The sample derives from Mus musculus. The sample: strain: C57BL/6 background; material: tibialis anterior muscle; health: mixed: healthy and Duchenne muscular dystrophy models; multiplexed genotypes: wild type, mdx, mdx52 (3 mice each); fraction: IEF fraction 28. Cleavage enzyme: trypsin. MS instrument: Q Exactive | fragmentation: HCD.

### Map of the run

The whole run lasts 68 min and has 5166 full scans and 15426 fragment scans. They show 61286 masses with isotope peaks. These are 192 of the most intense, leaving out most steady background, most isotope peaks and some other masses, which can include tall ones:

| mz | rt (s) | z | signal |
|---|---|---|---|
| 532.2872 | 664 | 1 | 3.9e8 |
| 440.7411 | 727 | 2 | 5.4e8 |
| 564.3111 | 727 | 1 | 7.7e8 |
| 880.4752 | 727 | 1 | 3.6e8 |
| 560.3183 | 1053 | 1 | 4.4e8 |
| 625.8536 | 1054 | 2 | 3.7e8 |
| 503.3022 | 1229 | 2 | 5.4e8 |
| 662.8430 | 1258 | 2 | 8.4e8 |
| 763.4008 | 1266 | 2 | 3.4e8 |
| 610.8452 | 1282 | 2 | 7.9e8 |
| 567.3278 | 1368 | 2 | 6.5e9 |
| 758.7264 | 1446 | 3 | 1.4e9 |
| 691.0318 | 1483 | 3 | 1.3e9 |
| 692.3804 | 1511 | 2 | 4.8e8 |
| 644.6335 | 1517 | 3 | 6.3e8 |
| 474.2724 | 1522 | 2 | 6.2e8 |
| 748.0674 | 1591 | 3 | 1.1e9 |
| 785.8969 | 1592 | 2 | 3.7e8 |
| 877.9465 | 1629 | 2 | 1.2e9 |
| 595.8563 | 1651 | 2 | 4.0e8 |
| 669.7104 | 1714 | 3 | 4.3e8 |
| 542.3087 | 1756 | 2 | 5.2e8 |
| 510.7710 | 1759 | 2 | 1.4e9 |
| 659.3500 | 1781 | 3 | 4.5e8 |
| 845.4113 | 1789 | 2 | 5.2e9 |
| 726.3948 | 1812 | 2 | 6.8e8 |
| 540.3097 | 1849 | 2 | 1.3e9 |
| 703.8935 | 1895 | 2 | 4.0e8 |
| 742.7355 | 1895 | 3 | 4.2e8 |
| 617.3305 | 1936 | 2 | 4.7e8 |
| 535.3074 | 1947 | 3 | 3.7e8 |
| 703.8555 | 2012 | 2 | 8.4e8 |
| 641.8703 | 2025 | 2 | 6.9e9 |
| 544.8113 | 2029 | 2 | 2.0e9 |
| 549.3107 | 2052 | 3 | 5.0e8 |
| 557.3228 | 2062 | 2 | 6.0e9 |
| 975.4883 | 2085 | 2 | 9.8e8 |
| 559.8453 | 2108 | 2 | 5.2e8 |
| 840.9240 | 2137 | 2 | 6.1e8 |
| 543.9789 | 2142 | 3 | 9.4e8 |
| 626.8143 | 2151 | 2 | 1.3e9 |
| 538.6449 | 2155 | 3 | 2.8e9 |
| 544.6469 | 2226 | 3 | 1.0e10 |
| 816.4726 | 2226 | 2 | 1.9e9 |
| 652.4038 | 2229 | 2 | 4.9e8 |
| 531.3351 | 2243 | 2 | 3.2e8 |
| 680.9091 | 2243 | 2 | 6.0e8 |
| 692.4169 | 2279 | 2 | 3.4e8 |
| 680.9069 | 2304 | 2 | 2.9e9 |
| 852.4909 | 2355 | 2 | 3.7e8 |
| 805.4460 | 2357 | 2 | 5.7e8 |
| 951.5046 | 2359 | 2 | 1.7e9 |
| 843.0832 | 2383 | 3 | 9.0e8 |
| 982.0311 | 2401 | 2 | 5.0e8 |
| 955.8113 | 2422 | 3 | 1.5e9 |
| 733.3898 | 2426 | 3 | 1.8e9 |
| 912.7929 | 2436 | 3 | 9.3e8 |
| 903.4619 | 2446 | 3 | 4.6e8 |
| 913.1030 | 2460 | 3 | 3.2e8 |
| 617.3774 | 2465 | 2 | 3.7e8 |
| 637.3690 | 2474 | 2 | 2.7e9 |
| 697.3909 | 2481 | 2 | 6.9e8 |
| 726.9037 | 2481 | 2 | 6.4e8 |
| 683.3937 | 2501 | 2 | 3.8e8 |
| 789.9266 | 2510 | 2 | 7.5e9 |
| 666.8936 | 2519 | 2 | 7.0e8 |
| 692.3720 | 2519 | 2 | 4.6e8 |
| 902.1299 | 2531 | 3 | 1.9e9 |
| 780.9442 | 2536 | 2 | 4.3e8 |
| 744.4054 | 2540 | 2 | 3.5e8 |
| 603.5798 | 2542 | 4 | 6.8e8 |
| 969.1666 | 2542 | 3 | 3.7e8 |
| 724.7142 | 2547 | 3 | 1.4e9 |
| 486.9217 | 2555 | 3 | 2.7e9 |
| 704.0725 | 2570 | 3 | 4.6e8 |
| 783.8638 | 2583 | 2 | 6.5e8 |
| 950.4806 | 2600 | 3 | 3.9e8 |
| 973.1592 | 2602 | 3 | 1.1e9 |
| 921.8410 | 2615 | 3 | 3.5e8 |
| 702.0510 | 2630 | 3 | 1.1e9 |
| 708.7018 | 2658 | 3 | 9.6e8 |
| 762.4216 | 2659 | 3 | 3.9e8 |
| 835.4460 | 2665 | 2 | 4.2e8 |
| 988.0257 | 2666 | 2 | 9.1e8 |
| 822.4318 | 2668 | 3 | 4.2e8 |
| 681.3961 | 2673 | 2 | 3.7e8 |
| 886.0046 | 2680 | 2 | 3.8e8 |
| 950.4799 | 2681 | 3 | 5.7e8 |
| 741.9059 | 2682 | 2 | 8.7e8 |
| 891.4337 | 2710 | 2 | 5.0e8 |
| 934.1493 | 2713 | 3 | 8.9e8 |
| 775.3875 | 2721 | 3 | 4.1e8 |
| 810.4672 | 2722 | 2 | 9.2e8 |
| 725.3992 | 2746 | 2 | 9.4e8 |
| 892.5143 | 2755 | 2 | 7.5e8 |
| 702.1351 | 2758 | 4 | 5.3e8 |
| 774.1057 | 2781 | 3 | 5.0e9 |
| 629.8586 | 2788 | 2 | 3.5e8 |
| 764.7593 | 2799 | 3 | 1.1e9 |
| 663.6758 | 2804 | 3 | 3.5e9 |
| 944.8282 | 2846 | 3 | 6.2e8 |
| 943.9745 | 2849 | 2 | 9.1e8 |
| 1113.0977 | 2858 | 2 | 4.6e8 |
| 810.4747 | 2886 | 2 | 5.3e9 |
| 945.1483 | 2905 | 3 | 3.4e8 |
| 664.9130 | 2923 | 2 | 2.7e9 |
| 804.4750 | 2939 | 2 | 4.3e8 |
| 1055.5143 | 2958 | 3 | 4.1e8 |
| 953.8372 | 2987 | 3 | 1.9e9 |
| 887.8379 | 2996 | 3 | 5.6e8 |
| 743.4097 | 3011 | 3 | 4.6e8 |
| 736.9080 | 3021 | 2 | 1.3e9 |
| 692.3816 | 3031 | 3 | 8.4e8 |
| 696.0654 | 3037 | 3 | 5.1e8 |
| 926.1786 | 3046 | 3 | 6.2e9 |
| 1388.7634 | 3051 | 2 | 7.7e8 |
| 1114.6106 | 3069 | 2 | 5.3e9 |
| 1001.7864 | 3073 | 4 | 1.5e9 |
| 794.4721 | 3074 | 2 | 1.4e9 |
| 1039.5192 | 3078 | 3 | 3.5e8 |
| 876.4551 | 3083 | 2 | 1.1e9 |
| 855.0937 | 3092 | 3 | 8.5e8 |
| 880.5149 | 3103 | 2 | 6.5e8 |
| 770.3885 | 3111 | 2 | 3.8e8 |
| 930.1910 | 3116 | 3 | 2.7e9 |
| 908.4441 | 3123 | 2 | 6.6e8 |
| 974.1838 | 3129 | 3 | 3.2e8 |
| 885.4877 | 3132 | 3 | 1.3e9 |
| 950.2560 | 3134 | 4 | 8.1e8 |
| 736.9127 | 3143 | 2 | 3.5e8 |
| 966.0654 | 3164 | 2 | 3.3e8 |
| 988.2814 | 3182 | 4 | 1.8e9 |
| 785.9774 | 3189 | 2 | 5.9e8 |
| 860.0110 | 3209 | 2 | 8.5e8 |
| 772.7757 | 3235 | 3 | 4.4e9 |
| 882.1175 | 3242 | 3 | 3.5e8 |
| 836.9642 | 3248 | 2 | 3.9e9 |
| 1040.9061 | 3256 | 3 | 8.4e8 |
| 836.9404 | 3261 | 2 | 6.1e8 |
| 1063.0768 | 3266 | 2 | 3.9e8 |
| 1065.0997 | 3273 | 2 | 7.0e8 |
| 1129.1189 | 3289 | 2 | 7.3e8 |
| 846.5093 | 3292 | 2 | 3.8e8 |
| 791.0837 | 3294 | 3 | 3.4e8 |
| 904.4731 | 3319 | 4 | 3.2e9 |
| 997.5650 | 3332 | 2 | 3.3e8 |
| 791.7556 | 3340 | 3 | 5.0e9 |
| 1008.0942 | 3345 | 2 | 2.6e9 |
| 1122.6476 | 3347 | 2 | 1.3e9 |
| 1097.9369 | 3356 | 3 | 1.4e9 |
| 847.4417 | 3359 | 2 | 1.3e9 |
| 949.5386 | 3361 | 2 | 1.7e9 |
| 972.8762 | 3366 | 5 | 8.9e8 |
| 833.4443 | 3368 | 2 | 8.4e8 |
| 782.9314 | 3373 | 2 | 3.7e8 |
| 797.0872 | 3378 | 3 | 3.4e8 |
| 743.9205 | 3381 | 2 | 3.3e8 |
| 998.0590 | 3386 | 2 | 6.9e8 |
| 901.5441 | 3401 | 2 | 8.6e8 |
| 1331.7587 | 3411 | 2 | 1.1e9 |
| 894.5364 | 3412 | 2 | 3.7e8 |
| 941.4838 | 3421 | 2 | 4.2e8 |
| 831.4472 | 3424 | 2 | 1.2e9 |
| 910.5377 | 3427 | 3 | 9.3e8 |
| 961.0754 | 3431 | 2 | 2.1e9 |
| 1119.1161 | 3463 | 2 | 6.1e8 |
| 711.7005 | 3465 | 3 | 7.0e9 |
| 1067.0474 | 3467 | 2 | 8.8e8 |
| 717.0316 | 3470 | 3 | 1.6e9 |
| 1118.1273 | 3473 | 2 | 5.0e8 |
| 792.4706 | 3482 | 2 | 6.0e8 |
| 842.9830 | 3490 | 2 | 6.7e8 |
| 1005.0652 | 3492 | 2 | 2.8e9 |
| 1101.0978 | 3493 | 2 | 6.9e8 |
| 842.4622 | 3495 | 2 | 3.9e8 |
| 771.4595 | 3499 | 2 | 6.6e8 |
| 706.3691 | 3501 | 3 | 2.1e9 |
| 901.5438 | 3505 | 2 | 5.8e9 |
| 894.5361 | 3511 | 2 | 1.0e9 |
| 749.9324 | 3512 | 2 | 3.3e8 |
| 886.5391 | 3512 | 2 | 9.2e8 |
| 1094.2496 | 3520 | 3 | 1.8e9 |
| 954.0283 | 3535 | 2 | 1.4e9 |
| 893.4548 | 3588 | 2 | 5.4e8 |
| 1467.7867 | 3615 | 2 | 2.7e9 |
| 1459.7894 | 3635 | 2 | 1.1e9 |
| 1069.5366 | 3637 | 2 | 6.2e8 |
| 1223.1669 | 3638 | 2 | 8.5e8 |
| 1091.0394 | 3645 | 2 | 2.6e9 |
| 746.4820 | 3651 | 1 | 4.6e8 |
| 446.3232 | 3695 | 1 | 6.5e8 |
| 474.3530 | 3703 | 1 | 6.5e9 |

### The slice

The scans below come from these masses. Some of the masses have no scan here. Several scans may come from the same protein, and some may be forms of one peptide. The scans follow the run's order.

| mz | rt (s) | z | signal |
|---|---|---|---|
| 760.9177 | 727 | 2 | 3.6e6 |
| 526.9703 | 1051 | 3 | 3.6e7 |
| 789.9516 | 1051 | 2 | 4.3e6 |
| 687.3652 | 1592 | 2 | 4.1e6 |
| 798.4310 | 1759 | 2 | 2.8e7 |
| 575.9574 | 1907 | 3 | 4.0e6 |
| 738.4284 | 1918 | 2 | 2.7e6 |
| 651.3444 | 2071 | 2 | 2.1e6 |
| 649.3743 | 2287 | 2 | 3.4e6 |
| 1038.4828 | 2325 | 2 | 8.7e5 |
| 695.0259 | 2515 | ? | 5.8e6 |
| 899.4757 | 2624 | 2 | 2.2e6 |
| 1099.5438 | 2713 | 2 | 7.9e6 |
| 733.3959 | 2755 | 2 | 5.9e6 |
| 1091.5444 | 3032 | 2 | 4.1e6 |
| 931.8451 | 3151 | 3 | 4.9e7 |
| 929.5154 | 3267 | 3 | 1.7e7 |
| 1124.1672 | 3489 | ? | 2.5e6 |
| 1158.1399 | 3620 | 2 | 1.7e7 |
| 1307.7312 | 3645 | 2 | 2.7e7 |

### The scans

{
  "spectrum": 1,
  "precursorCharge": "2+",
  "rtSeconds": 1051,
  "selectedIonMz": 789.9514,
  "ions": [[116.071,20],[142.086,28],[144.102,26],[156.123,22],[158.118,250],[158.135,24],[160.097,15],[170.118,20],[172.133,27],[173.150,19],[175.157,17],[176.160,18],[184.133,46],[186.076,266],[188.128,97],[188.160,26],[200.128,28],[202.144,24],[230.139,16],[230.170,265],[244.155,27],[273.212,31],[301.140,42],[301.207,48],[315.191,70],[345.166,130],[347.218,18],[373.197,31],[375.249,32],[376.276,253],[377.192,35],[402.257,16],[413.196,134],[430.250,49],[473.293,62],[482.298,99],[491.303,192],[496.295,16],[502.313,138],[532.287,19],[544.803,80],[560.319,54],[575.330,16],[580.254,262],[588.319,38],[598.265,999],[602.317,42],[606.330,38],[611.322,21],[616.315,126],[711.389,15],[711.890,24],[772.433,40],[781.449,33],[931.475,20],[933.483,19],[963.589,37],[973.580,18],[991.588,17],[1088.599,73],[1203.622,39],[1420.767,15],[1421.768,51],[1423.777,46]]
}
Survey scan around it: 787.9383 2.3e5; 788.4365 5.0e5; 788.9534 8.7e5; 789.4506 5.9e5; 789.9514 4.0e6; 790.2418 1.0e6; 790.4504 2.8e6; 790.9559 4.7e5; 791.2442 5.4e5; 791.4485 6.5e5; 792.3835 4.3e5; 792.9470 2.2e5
Candidate: (tmt)-AEADK(tmt)N(deam)DK(tmt)
Estimated probability: 0.99
Source protein: Heat shock protein HSP 90-beta (Hsp90ab1, P11499) (or a close relative)
Annotation: [(376.276, "y1"), (491.303, "y2"), (606.330, "y3"), (963.589, "y4"), (482.298, "y4++"), (575.330, "y6++"), (301.207, "b1"), (430.250, "b2"), (616.315, "b4"), (973.580, "b5"), (1088.599, "b6"), (544.803, "b6++"), (1203.622, "b7"), (602.317, "b7++"), (588.319, "y3-H2O"), (273.212, "a1"), (402.257, "a2"), (473.293, "a3"), (230.170, "cleaved tag")]

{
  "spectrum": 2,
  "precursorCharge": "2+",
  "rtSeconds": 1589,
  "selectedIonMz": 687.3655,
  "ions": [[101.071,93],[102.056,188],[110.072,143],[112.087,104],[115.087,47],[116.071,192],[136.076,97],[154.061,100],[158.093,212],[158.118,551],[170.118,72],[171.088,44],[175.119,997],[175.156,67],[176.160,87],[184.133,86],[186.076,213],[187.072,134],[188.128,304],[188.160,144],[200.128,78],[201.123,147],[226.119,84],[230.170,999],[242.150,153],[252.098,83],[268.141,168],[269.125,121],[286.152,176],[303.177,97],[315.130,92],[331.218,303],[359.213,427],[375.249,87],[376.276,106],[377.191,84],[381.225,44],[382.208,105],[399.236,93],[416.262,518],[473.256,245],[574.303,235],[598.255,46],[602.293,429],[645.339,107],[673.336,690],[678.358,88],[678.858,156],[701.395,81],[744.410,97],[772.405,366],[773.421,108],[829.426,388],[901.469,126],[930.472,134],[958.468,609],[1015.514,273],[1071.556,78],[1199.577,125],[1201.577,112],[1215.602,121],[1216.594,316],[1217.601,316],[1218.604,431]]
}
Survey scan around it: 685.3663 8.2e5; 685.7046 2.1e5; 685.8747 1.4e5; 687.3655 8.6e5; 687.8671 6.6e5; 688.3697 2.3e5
Candidate: (tmt)-ENEAVGELQR
Estimated probability: 0.99
Source protein: Cardiomyopathy-associated protein 5 (Cmya5, Q70KF4)
Annotation: [(175.119, "y1"), (303.177, "y2"), (416.262, "y3"), (701.395, "y6"), (901.469, "y8"), (1015.514, "y9"), (359.213, "b1"), (473.256, "b2"), (602.293, "b3"), (673.336, "b4"), (772.405, "b5"), (829.426, "b6"), (958.468, "b7"), (1071.556, "b8"), (158.093, "y1-NH3"), (286.152, "y2-NH3"), (399.236, "y3-NH3"), (331.218, "a1"), (574.303, "a3"), (645.339, "a4"), (744.410, "a5"), (930.472, "a7"), (678.358, "p-H2O++"), (678.858, "p-NH3++"), (187.072, "internal GE"), (242.150, "internal LQ"), (315.130, "internal NEA"), (101.071, "Imm-Q"), (102.056, "Imm-E"), (112.087, "Imm-R-NH3"), (230.170, "cleaved tag")]

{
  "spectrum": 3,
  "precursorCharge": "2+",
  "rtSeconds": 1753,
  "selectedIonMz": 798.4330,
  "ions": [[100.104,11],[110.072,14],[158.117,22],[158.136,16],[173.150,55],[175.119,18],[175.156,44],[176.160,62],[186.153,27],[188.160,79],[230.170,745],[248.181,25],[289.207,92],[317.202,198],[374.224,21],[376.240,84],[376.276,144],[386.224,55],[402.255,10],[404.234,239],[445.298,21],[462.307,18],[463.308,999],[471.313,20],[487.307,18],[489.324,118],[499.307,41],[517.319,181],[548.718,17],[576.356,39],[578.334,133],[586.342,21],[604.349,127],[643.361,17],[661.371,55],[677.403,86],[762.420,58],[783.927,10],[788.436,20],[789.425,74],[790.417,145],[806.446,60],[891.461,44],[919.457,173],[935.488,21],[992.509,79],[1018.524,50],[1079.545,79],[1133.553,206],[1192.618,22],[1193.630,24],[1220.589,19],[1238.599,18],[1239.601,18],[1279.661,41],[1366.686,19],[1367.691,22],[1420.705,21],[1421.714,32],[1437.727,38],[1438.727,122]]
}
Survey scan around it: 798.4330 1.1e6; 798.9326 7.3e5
Candidate: (tmt)-SSLSGEEVDSK(tmt)
Estimated probability: 0.99
Source protein: Cysteine--tRNA ligase, cytoplasmic (Cars1, Q9ER72)
Annotation: [(376.276, "y1"), (463.308, "y2"), (578.334, "y3"), (677.403, "y4"), (806.446, "y5"), (935.488, "y6"), (992.509, "y7"), (1079.545, "y8"), (1192.618, "y9"), (1279.661, "y10"), (317.202, "b1"), (404.234, "b2"), (517.319, "b3"), (604.349, "b4"), (661.371, "b5"), (790.417, "b6"), (919.457, "b7"), (1018.524, "b8"), (1133.553, "b9"), (1220.589, "b10"), (445.298, "y2-H2O"), (788.436, "y5-H2O"), (386.224, "b2-H2O"), (499.307, "b3-H2O"), (586.342, "b4-H2O"), (643.361, "b5-H2O"), (289.207, "a1"), (376.240, "a2"), (489.324, "a3"), (576.356, "a4"), (762.420, "a6"), (891.461, "a7"), (789.425, "p-H2O++"), (230.170, "cleaved tag"), (1193.630, "y9 iso1")]

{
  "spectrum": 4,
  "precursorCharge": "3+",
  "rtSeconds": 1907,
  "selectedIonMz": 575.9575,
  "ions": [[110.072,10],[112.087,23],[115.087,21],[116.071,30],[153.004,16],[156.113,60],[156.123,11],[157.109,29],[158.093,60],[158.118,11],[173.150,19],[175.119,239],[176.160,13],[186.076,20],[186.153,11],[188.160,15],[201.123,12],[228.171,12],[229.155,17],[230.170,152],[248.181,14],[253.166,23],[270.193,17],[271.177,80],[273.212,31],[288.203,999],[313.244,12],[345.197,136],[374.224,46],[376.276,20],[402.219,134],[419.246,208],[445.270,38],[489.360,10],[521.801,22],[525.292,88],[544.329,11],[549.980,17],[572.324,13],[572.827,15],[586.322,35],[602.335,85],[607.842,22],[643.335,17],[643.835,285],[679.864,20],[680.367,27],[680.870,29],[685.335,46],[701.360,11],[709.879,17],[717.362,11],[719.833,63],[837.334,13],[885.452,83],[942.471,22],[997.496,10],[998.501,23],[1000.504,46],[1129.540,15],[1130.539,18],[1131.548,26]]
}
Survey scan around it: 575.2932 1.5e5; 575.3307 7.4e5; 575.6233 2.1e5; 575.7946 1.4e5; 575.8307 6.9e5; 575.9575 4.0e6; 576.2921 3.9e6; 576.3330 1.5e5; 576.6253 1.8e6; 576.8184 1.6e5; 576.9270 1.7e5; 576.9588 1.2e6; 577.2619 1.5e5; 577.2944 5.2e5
Candidate: no peptide assigned

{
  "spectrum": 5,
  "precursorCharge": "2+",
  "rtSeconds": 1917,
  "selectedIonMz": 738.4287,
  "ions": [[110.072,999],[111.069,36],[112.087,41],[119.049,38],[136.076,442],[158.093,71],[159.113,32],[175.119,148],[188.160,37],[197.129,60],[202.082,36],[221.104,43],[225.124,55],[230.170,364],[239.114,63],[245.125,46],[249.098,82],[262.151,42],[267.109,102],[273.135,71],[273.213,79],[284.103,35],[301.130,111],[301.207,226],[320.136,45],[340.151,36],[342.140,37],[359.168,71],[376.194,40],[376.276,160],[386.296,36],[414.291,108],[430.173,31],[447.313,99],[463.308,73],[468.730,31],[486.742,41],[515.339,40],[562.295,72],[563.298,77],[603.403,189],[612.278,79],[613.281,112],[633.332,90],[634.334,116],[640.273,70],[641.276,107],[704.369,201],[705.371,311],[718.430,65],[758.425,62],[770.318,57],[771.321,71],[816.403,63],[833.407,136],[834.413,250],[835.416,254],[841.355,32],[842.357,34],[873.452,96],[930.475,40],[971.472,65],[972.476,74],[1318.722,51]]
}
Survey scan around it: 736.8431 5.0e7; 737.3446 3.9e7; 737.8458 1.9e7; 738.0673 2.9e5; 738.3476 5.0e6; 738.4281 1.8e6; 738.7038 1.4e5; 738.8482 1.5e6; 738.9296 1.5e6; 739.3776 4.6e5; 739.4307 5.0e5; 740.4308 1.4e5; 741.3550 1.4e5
Candidate: (tmt)-ALTQDDGVAK(tmt)
Estimated probability: 0.99
Source protein: Complement C3 (C3, P01027)
Annotation: [(376.276, "y1"), (447.313, "y2"), (603.403, "y4"), (718.430, "y5"), (301.207, "b1"), (414.291, "b2"), (515.339, "b3"), (758.425, "b5"), (873.452, "b6"), (930.475, "b7"), (273.213, "a1"), (386.296, "a2"), (230.170, "cleaved tag")]

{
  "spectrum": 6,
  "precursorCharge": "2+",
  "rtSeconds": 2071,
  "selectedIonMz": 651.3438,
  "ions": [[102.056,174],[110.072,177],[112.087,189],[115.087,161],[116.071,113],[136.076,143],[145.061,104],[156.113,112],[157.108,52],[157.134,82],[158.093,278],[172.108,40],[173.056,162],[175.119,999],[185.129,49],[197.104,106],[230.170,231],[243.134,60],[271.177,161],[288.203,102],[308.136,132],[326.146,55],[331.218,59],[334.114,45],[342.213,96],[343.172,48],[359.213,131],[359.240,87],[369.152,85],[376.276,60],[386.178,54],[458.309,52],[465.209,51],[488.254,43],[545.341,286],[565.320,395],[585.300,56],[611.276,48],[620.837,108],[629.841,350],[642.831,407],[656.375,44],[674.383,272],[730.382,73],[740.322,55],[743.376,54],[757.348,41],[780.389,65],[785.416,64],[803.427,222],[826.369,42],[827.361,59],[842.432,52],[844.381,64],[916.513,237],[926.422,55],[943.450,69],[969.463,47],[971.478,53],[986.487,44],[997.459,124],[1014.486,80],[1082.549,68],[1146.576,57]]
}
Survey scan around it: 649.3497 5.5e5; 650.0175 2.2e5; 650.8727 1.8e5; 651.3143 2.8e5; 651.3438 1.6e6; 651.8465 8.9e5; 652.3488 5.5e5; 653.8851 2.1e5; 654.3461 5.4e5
Candidate: (tmt)-EEIEM(ox)HLR
Estimated probability: 0.95
Source protein: Chondroitin sulfate N-acetylgalactosaminyltransferase 2 (Csgalnact2, Q8C1F4)
Annotation: [(175.119, "y1"), (288.203, "y2"), (359.213, "b1"), (488.254, "b2"), (730.382, "b4"), (157.108, "y1-H2O"), (158.093, "y1-NH3"), (271.177, "y2-NH3"), (331.218, "a1"), (642.831, "p-NH3++"), (102.056, "Imm-E"), (110.072, "Imm-H"), (112.087, "Imm-R-NH3"), (230.170, "cleaved tag")]

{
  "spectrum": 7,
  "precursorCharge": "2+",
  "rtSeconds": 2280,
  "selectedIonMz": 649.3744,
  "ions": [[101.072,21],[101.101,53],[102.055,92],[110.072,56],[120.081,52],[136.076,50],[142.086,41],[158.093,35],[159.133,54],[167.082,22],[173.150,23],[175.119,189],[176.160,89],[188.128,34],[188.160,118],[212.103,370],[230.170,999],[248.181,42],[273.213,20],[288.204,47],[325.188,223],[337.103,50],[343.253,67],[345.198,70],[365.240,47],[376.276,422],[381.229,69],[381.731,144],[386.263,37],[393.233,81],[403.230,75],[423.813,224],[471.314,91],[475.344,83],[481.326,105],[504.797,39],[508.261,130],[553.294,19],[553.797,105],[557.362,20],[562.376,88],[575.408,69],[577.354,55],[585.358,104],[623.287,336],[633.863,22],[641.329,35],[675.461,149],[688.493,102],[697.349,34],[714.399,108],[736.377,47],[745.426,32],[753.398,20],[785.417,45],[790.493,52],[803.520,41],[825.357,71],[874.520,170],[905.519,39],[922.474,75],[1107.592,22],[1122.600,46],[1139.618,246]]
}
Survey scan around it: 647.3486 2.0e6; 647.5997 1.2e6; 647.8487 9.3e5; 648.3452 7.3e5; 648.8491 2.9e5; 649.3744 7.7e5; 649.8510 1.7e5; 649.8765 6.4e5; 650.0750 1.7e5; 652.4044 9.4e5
Candidate: (tmt)-ETM(diox)LSVK(tmt)
Estimated probability: 0.85
Source protein: Mast cell carboxypeptidase A (Cpa3, P15089)
Annotation: [(376.276, "y1"), (475.344, "y2"), (562.376, "y3"), (675.461, "y4"), (623.287, "b3"), (736.377, "b4"), (922.474, "b6"), (102.055, "Imm-E"), (230.170, "cleaved tag")]

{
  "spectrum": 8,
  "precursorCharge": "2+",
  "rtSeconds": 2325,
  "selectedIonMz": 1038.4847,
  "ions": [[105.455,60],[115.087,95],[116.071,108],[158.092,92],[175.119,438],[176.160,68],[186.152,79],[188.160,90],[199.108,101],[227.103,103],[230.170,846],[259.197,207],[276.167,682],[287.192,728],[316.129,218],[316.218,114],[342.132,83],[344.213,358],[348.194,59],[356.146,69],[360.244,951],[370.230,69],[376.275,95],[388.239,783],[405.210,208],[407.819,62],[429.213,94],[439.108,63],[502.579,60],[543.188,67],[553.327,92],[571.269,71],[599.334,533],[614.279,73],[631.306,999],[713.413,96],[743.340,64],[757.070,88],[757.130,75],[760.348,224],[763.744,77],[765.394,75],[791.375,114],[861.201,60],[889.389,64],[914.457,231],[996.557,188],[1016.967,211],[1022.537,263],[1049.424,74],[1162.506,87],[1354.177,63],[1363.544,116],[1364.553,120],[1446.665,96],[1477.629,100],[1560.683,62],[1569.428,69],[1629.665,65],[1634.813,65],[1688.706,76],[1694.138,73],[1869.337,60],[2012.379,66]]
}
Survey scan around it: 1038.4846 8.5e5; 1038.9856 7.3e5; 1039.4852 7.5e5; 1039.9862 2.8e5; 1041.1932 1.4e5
Candidate: (tmt)-GTPNPW(diox)LC(cam)EEPEETR
Estimated probability: 0.90
Source protein: Syntaxin-8 (Stx8, O88983)
Annotation: [(175.119, "y1"), (276.167, "y2"), (405.210, "y3"), (631.306, "y5"), (760.348, "y6"), (889.389, "y7"), (1049.424, "y8"), (1162.506, "y9"), (1477.629, "y11"), (287.192, "b1"), (388.239, "b2"), (599.334, "b4"), (914.457, "b6"), (158.092, "y1-NH3"), (614.279, "y5-NH3"), (1363.544, "y10-NH3"), (370.230, "b2-H2O"), (259.197, "a1"), (360.244, "a2"), (199.108, "internal TP"), (227.103, "internal EP"), (316.129, "internal PW(diox)"), (356.146, "internal EEP"), (429.213, "internal PW(diox)L"), (230.170, "cleaved tag"), (1364.553, "y10-NH3 iso1")]

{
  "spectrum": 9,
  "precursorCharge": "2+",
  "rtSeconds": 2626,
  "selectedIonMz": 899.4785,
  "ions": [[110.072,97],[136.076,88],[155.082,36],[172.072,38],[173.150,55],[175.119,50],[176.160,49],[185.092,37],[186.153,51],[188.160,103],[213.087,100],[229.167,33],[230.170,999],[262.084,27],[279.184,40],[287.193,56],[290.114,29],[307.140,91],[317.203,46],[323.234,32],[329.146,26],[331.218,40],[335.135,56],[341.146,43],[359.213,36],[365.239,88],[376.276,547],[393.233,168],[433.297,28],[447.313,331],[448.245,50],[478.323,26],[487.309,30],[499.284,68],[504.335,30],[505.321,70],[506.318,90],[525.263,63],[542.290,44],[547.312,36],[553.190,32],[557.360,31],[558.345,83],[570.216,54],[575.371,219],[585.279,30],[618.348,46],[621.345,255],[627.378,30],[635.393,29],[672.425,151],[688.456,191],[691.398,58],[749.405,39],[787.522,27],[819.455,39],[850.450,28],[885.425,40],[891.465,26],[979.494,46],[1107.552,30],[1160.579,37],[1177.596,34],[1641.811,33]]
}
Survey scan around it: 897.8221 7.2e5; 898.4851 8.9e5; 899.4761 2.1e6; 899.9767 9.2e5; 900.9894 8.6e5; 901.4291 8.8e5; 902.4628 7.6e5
Candidate: (tmt)-YLDQTEQWEK(tmt)
Estimated probability: 0.99
Source protein: Complement C3 (C3, P01027)
Annotation: [(376.276, "y1"), (505.321, "y2"), (691.398, "y3"), (819.455, "y4"), (1177.596, "y7"), (393.233, "b1"), (506.318, "b2"), (621.345, "b3"), (749.405, "b4"), (850.450, "b5"), (979.494, "b6"), (1107.552, "b7"), (487.309, "y2-H2O"), (1160.579, "y7-NH3"), (365.239, "a1"), (478.323, "a2"), (136.076, "Imm-Y"), (230.170, "cleaved tag")]

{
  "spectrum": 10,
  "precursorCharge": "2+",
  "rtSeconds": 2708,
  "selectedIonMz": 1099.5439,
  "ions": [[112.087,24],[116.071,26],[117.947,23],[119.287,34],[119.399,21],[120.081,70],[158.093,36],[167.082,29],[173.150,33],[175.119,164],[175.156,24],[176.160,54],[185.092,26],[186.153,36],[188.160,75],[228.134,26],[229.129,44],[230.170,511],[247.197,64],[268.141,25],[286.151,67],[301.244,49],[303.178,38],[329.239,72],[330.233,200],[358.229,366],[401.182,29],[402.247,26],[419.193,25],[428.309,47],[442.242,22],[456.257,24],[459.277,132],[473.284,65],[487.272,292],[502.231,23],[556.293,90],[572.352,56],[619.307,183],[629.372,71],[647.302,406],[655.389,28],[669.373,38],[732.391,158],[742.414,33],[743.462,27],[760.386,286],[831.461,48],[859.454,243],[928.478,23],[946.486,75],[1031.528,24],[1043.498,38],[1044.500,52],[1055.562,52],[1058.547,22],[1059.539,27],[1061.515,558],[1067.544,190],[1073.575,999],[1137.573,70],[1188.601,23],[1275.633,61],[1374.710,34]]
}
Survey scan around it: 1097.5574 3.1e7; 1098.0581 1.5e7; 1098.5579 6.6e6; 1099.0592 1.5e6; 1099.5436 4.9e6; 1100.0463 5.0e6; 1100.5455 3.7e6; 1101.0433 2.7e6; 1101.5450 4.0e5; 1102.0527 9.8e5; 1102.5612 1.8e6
Candidate: (tmt)-QEC(cam)IVSDPSFSM(ox)VAVQR
Estimated probability: 0.99
Source protein: Cardiomyopathy-associated protein 5 (Cmya5, Q70KF4)
Annotation: [(175.119, "y1"), (303.178, "y2"), (402.247, "y3"), (473.284, "y4"), (572.352, "y5"), (1137.573, "y10"), (358.229, "b1"), (487.272, "b2"), (647.302, "b3"), (760.386, "b4"), (859.454, "b5"), (946.486, "b6"), (1061.515, "b7"), (158.093, "y1-NH3"), (286.151, "y2-NH3"), (456.257, "y4-NH3"), (655.389, "y6-CH4SO"), (1073.575, "y10-CH4SO"), (1188.601, "y11-CH4SO"), (1275.633, "y12-CH4SO"), (1374.710, "y13-CH4SO"), (928.478, "b6-H2O"), (1043.498, "b7-H2O"), (330.233, "a1"), (459.277, "a2"), (619.307, "a3"), (732.391, "a4"), (831.461, "a5"), (1067.544, "p-CH4SO++"), (167.082, "internal PS-H2O"), (185.092, "internal PS"), (228.134, "internal VQ"), (419.193, "internal PSFS"), (502.231, "internal EC(cam)IV"), (112.087, "Imm-R-NH3"), (120.081, "Imm-F"), (230.170, "cleaved tag")]

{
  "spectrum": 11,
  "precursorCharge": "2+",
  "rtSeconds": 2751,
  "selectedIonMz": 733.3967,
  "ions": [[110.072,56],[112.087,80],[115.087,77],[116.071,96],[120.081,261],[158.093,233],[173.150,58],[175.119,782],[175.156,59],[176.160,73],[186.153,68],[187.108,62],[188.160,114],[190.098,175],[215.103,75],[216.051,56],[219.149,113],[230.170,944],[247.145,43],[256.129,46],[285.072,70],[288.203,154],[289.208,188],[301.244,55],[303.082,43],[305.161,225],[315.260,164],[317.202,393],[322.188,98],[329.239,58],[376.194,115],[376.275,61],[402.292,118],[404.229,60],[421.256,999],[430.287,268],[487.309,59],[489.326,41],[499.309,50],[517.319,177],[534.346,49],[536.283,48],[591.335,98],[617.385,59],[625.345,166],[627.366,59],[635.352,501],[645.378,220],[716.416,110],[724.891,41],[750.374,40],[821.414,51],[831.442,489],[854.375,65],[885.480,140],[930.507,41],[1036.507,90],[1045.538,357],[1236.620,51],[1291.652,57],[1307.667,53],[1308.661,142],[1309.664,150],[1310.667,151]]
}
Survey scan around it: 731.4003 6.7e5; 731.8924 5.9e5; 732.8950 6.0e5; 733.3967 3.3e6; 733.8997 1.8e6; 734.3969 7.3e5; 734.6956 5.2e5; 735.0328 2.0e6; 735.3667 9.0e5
Candidate: (tmt)-SLSQADVDVFR
Estimated probability: 0.99
Source protein: Cysteine--tRNA ligase, cytoplasmic (Cars1, Q9ER72)
Annotation: [(175.119, "y1"), (322.188, "y2"), (421.256, "y3"), (536.283, "y4"), (635.352, "y5"), (750.374, "y6"), (821.414, "y7"), (1036.507, "y9"), (317.202, "b1"), (430.287, "b2"), (517.319, "b3"), (645.378, "b4"), (716.416, "b5"), (831.442, "b6"), (930.507, "b7"), (1045.538, "b8"), (158.093, "y1-NH3"), (305.161, "y2-NH3"), (404.229, "y3-NH3"), (499.309, "b3-H2O"), (627.366, "b4-H2O"), (289.208, "a1"), (402.292, "a2"), (489.326, "a3"), (617.385, "a4"), (187.108, "internal DV-CO"), (215.103, "internal DV"), (219.149, "internal VF-CO"), (247.145, "internal VF"), (112.087, "Imm-R-NH3"), (120.081, "Imm-F"), (230.170, "cleaved tag")]

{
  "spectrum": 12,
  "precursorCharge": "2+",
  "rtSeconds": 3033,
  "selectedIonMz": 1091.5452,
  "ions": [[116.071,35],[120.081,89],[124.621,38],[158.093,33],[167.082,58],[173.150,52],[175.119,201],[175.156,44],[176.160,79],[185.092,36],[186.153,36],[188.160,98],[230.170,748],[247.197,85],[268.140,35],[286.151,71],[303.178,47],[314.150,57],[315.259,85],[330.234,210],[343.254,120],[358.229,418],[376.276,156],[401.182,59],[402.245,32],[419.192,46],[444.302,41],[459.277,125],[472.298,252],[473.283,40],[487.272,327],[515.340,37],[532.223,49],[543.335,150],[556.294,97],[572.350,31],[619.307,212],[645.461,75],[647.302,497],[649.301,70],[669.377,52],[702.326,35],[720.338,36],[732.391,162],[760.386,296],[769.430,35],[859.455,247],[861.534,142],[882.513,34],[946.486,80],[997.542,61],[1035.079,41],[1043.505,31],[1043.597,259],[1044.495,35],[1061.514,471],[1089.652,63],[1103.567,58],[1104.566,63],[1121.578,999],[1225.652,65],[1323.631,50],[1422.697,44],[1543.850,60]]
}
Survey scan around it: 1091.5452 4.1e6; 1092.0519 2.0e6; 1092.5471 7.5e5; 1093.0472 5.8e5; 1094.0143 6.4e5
Compared with scan 10, the neutral mass is about 16.00 Da lighter. Shared peaks include that scan's b5, b6, b7, y1, y2, y3, y4 and y5. Shifted by that mass: scan 10's y10 to 1121.578.
Candidate: (tmt)-QEC(cam)IVSDPSFSMVAVQR
Estimated probability: 0.99
Source protein: Cardiomyopathy-associated protein 5 (Cmya5, Q70KF4)
Annotation: [(175.119, "y1"), (303.178, "y2"), (402.245, "y3"), (473.283, "y4"), (572.350, "y5"), (1121.578, "y10"), (1323.631, "y12"), (1422.697, "y13"), (358.229, "b1"), (487.272, "b2"), (647.302, "b3"), (760.386, "b4"), (859.455, "b5"), (946.486, "b6"), (1061.514, "b7"), (158.093, "y1-NH3"), (286.151, "y2-NH3"), (1103.567, "y10-H2O"), (1043.505, "b7-H2O"), (1044.495, "b7-NH3"), (330.234, "a1"), (459.277, "a2"), (619.307, "a3"), (732.391, "a4"), (167.082, "internal PS-H2O"), (185.092, "internal PS"), (419.192, "internal PSFS"), (649.301, "internal PSFSMV"), (120.081, "Imm-F"), (230.170, "cleaved tag"), (1104.566, "y10-H2O iso1")]

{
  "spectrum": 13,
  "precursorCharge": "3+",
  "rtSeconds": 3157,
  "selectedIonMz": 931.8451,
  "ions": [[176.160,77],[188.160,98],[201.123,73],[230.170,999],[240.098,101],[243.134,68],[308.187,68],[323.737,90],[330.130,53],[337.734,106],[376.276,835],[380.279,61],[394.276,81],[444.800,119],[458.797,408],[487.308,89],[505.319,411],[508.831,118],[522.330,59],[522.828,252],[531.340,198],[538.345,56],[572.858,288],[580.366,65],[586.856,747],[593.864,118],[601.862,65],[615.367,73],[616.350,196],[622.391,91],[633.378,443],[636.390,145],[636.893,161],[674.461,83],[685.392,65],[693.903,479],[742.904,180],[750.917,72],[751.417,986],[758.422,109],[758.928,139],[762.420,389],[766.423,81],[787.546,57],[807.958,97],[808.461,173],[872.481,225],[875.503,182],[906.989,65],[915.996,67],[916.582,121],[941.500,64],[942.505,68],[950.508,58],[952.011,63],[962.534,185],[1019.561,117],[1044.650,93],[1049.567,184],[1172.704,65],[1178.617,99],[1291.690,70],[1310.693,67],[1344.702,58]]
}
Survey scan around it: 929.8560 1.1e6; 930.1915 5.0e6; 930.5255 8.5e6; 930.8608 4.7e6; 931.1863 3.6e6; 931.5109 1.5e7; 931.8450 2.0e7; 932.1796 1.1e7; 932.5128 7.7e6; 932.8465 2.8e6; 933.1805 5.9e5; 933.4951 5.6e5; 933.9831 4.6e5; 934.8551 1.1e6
Candidate: (tmt)-SK(tmt)LEQQVDDLESSLEQEK(tmt) with an M+1 precursor
Estimated probability: 0.99
Source protein: Myosin-3 (Myh3, P13541)
Annotation: [(376.276, "y1"), (505.319, "y2"), (633.378, "y3"), (762.420, "y4"), (875.503, "y5"), (962.534, "y6"), (1049.567, "y7"), (1178.617, "y8"), (1291.690, "y9"), (674.461, "b2"), (337.734, "b2++"), (787.546, "b3"), (394.276, "b3++"), (916.582, "b4"), (458.797, "b4++"), (1044.650, "b5"), (522.828, "b5++"), (1172.704, "b6"), (586.856, "b6++"), (636.390, "b7++"), (693.903, "b8++"), (751.417, "b9++"), (807.958, "b10++"), (872.481, "b11++"), (915.996, "b12++"), (487.308, "y2-H2O"), (615.367, "y3-H2O"), (616.350, "y3-NH3"), (308.187, "y3-H2O++"), (685.392, "b8-NH3++"), (742.904, "b9-NH3++"), (906.989, "b12-H2O++"), (950.508, "b13-H2O++"), (201.123, "internal SL"), (243.134, "internal LE"), (330.130, "internal VDD"), (230.170, "cleaved tag"), (636.893, "b7++ iso1"), (808.461, "b10++ iso1")]

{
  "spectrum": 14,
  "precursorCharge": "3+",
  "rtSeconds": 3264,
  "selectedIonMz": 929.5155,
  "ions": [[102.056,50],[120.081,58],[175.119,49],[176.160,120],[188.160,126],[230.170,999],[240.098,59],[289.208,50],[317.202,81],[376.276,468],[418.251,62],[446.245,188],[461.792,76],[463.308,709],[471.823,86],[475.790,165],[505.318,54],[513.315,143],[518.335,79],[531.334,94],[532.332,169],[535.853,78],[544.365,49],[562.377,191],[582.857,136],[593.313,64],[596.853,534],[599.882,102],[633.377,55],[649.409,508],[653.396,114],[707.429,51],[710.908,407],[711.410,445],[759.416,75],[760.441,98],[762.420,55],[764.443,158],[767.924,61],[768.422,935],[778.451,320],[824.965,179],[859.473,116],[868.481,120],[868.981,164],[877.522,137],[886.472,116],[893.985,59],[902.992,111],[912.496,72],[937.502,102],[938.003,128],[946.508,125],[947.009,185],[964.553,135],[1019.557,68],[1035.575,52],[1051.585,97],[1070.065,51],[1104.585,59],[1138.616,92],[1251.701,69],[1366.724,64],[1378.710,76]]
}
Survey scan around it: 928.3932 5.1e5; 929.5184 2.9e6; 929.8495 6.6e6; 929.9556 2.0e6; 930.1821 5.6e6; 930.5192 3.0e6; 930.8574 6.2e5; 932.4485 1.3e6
Candidate: (tmt)-SEFK(tmt)LEIDDLSSSVESVSK(tmt)
Estimated probability: 0.99
Source protein: Myosin-3 (Myh3, P13541)
Annotation: [(376.276, "y1"), (463.308, "y2"), (562.377, "y3"), (649.409, "y4"), (778.451, "y5"), (877.522, "y6"), (964.553, "y7"), (1051.585, "y8"), (1138.616, "y9"), (1251.701, "y10"), (1366.724, "y11"), (317.202, "b1"), (446.245, "b2"), (593.313, "b3"), (475.790, "b4++"), (532.332, "b5++"), (596.853, "b6++"), (653.396, "b7++"), (710.908, "b8++"), (768.422, "b9++"), (824.965, "b10++"), (868.481, "b11++"), (544.365, "y3-H2O"), (760.441, "y5-H2O"), (759.416, "b9-H2O++"), (859.473, "b11-H2O++"), (902.992, "b12-H2O++"), (946.508, "b13-H2O++"), (289.208, "a1"), (418.251, "a2"), (102.056, "Imm-E"), (120.081, "Imm-F"), (230.170, "cleaved tag"), (711.410, "b8++ iso1"), (868.981, "b11++ iso1"), (947.009, "b13-H2O++ iso1")]

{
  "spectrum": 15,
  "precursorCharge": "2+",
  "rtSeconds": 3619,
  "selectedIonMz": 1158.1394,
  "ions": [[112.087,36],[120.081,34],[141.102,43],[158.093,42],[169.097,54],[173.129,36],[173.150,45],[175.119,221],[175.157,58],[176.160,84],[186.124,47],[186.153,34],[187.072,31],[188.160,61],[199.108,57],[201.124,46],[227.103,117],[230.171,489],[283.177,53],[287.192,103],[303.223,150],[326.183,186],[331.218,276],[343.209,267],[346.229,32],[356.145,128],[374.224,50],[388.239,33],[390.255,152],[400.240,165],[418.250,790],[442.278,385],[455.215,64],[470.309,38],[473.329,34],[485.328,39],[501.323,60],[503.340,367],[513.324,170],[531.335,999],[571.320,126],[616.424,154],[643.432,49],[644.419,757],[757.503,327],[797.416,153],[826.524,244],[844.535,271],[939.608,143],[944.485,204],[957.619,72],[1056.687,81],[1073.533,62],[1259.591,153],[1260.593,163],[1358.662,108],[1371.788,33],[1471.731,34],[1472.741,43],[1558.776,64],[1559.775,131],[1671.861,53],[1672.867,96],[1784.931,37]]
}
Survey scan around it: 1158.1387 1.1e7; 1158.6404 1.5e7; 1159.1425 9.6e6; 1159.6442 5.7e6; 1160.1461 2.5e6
Candidate: (tmt)-TSLILSLVGEEFPEEVPAR
Estimated probability: 0.99
Source protein: Mitochondrial Rho GTPase 2 (Rhot2, Q8JZN7)
Annotation: [(175.119, "y1"), (343.209, "y3"), (442.278, "y4"), (571.320, "y5"), (797.416, "y7"), (944.485, "y8"), (1073.533, "y9"), (1259.591, "y11"), (1358.662, "y12"), (1471.731, "y13"), (1558.776, "y14"), (1671.861, "y15"), (1784.931, "y16"), (331.218, "b1"), (418.250, "b2"), (531.335, "b3"), (644.419, "b4"), (757.503, "b5"), (844.535, "b6"), (957.619, "b7"), (1056.687, "b8"), (1371.788, "b11"), (158.093, "y1-NH3"), (326.183, "y3-NH3"), (400.240, "b2-H2O"), (513.324, "b3-H2O"), (826.524, "b6-H2O"), (939.608, "b7-H2O"), (303.223, "a1"), (390.255, "a2"), (503.340, "a3"), (616.424, "a4"), (141.102, "internal PA-CO"), (169.097, "internal PA"), (173.129, "internal SL-CO"), (187.072, "internal GE"), (199.108, "internal PE-CO"), (201.124, "internal SL"), (227.103, "internal PE"), (356.145, "internal PEE"), (455.215, "internal PEEV"), (112.087, "Imm-R-NH3"), (120.081, "Imm-F"), (230.171, "cleaved tag"), (1260.593, "y11 iso1"), (1472.741, "y13 iso1"), (1672.867, "y15 iso1")]

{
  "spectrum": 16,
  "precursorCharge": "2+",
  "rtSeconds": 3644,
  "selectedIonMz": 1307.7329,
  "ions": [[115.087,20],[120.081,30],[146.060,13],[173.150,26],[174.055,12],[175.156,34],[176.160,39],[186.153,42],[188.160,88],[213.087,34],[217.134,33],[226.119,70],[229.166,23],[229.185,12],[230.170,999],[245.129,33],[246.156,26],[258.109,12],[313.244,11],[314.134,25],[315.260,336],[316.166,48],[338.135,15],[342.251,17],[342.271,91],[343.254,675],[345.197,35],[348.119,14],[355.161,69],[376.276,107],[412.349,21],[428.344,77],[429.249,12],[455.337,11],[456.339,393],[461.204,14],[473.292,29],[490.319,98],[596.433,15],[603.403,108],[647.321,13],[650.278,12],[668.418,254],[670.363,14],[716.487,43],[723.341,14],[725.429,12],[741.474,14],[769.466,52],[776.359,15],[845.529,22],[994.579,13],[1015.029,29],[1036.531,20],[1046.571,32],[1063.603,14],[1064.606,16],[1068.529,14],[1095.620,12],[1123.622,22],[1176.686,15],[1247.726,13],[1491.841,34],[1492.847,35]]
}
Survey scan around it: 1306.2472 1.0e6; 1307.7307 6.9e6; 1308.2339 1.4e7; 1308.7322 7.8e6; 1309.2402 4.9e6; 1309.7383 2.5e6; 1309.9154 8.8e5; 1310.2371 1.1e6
Candidate: (tmt)-ILPDTPQEP(ox)FALW(ox)EILNK(tmt)
Estimated probability: 0.75
Source protein: Collagen alpha-1(XIV) chain (Col14a1, Q80X19), if the peptide is right
Annotation: [(376.276, "y1"), (490.319, "y2"), (603.403, "y3"), (716.487, "y4"), (845.529, "y5"), (1491.841, "y10"), (343.254, "b1"), (456.339, "b2"), (668.418, "b4"), (769.466, "b5"), (994.579, "b7"), (1123.622, "b8"), (473.292, "y2-NH3"), (315.260, "a1"), (428.344, "a2"), (741.474, "a5"), (1095.620, "a8"), (213.087, "internal PD"), (226.119, "internal PQ"), (258.109, "internal QE"), (314.134, "internal PDT"), (316.166, "internal LW(ox)"), (355.161, "internal PQE"), (461.204, "internal EP(ox)FA"), (647.321, "internal P(ox)FALW(ox)"), (776.359, "internal P(ox)FALW(ox)E"), (120.081, "Imm-F"), (230.170, "cleaved tag"), (1492.847, "y10 iso1")]

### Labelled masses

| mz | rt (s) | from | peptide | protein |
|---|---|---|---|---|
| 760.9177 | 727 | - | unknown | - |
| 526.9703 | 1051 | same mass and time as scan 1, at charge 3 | (tmt)-AEADK(tmt)N(deam)DK(tmt) | Hsp90ab1 (or a close relative) |
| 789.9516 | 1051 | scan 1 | (tmt)-AEADK(tmt)N(deam)DK(tmt) | Hsp90ab1 (or a close relative) |
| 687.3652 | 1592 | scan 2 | (tmt)-ENEAVGELQR | Cmya5 |
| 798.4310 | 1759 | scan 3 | (tmt)-SSLSGEEVDSK(tmt) | Cars1 |
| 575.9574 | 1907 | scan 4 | unknown | - |
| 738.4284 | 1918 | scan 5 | (tmt)-ALTQDDGVAK(tmt) | C3 |
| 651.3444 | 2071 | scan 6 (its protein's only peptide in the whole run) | (tmt)-EEIEM(ox)HLR | Csgalnact2 (rests on one peptide) |
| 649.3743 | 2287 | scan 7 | (tmt)-ETM(diox)LSVK(tmt) | Cpa3 |
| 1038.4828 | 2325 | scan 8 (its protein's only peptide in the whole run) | (tmt)-GTPNPW(diox)LC(cam)EEPEETR | Stx8 (rests on one peptide) |
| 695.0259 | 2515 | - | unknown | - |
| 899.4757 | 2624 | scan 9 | (tmt)-YLDQTEQWEK(tmt) | C3 |
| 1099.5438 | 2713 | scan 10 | (tmt)-QEC(cam)IVSDPSFSM(ox)VAVQR | Cmya5 |
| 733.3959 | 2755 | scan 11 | (tmt)-SLSQADVDVFR | Cars1 |
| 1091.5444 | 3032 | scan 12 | (tmt)-QEC(cam)IVSDPSFSMVAVQR | Cmya5 |
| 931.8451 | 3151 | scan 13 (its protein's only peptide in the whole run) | (tmt)-SK(tmt)LEQQVDDLESSLEQEK(tmt) with an M+1 precursor | Myh3 (rests on one peptide) |
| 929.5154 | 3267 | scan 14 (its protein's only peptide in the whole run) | (tmt)-SEFK(tmt)LEIDDLSSSVESVSK(tmt) | Myh3 (rests on one peptide) |
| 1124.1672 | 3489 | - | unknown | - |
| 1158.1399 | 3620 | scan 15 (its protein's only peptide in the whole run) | (tmt)-TSLILSLVGEEFPEEVPAR | Rhot2 (rests on one peptide) |
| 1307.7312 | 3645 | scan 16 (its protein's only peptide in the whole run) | (tmt)-ILPDTPQEP(ox)FALW(ox)EILNK(tmt) (uncertain) | Col14a1, if the peptide is right (rests on one peptide) |

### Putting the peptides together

- Scans 2, 10 and 12: 2 peptides of Cardiomyopathy-associated protein 5 (Cmya5, Q70KF4). These scans cover residues 62-78 and 2270-2279 of its 3739 residues.
- Scans 3 and 11: 2 peptides of Cysteine--tRNA ligase, cytoplasmic (Cars1, Q9ER72). These scans cover residues 42-52 and 255-265 of its 831 residues.
- Scans 5 and 9: 2 peptides of Complement C3 (C3, P01027). These scans cover residues 399-408 and 1027-1036 of its 1663 residues.
- Scans 13 and 14: 2 peptides of Myosin-3 (Myh3, P13541). These scans cover residues 1026-1043 and 1223-1241 of its 1940 residues.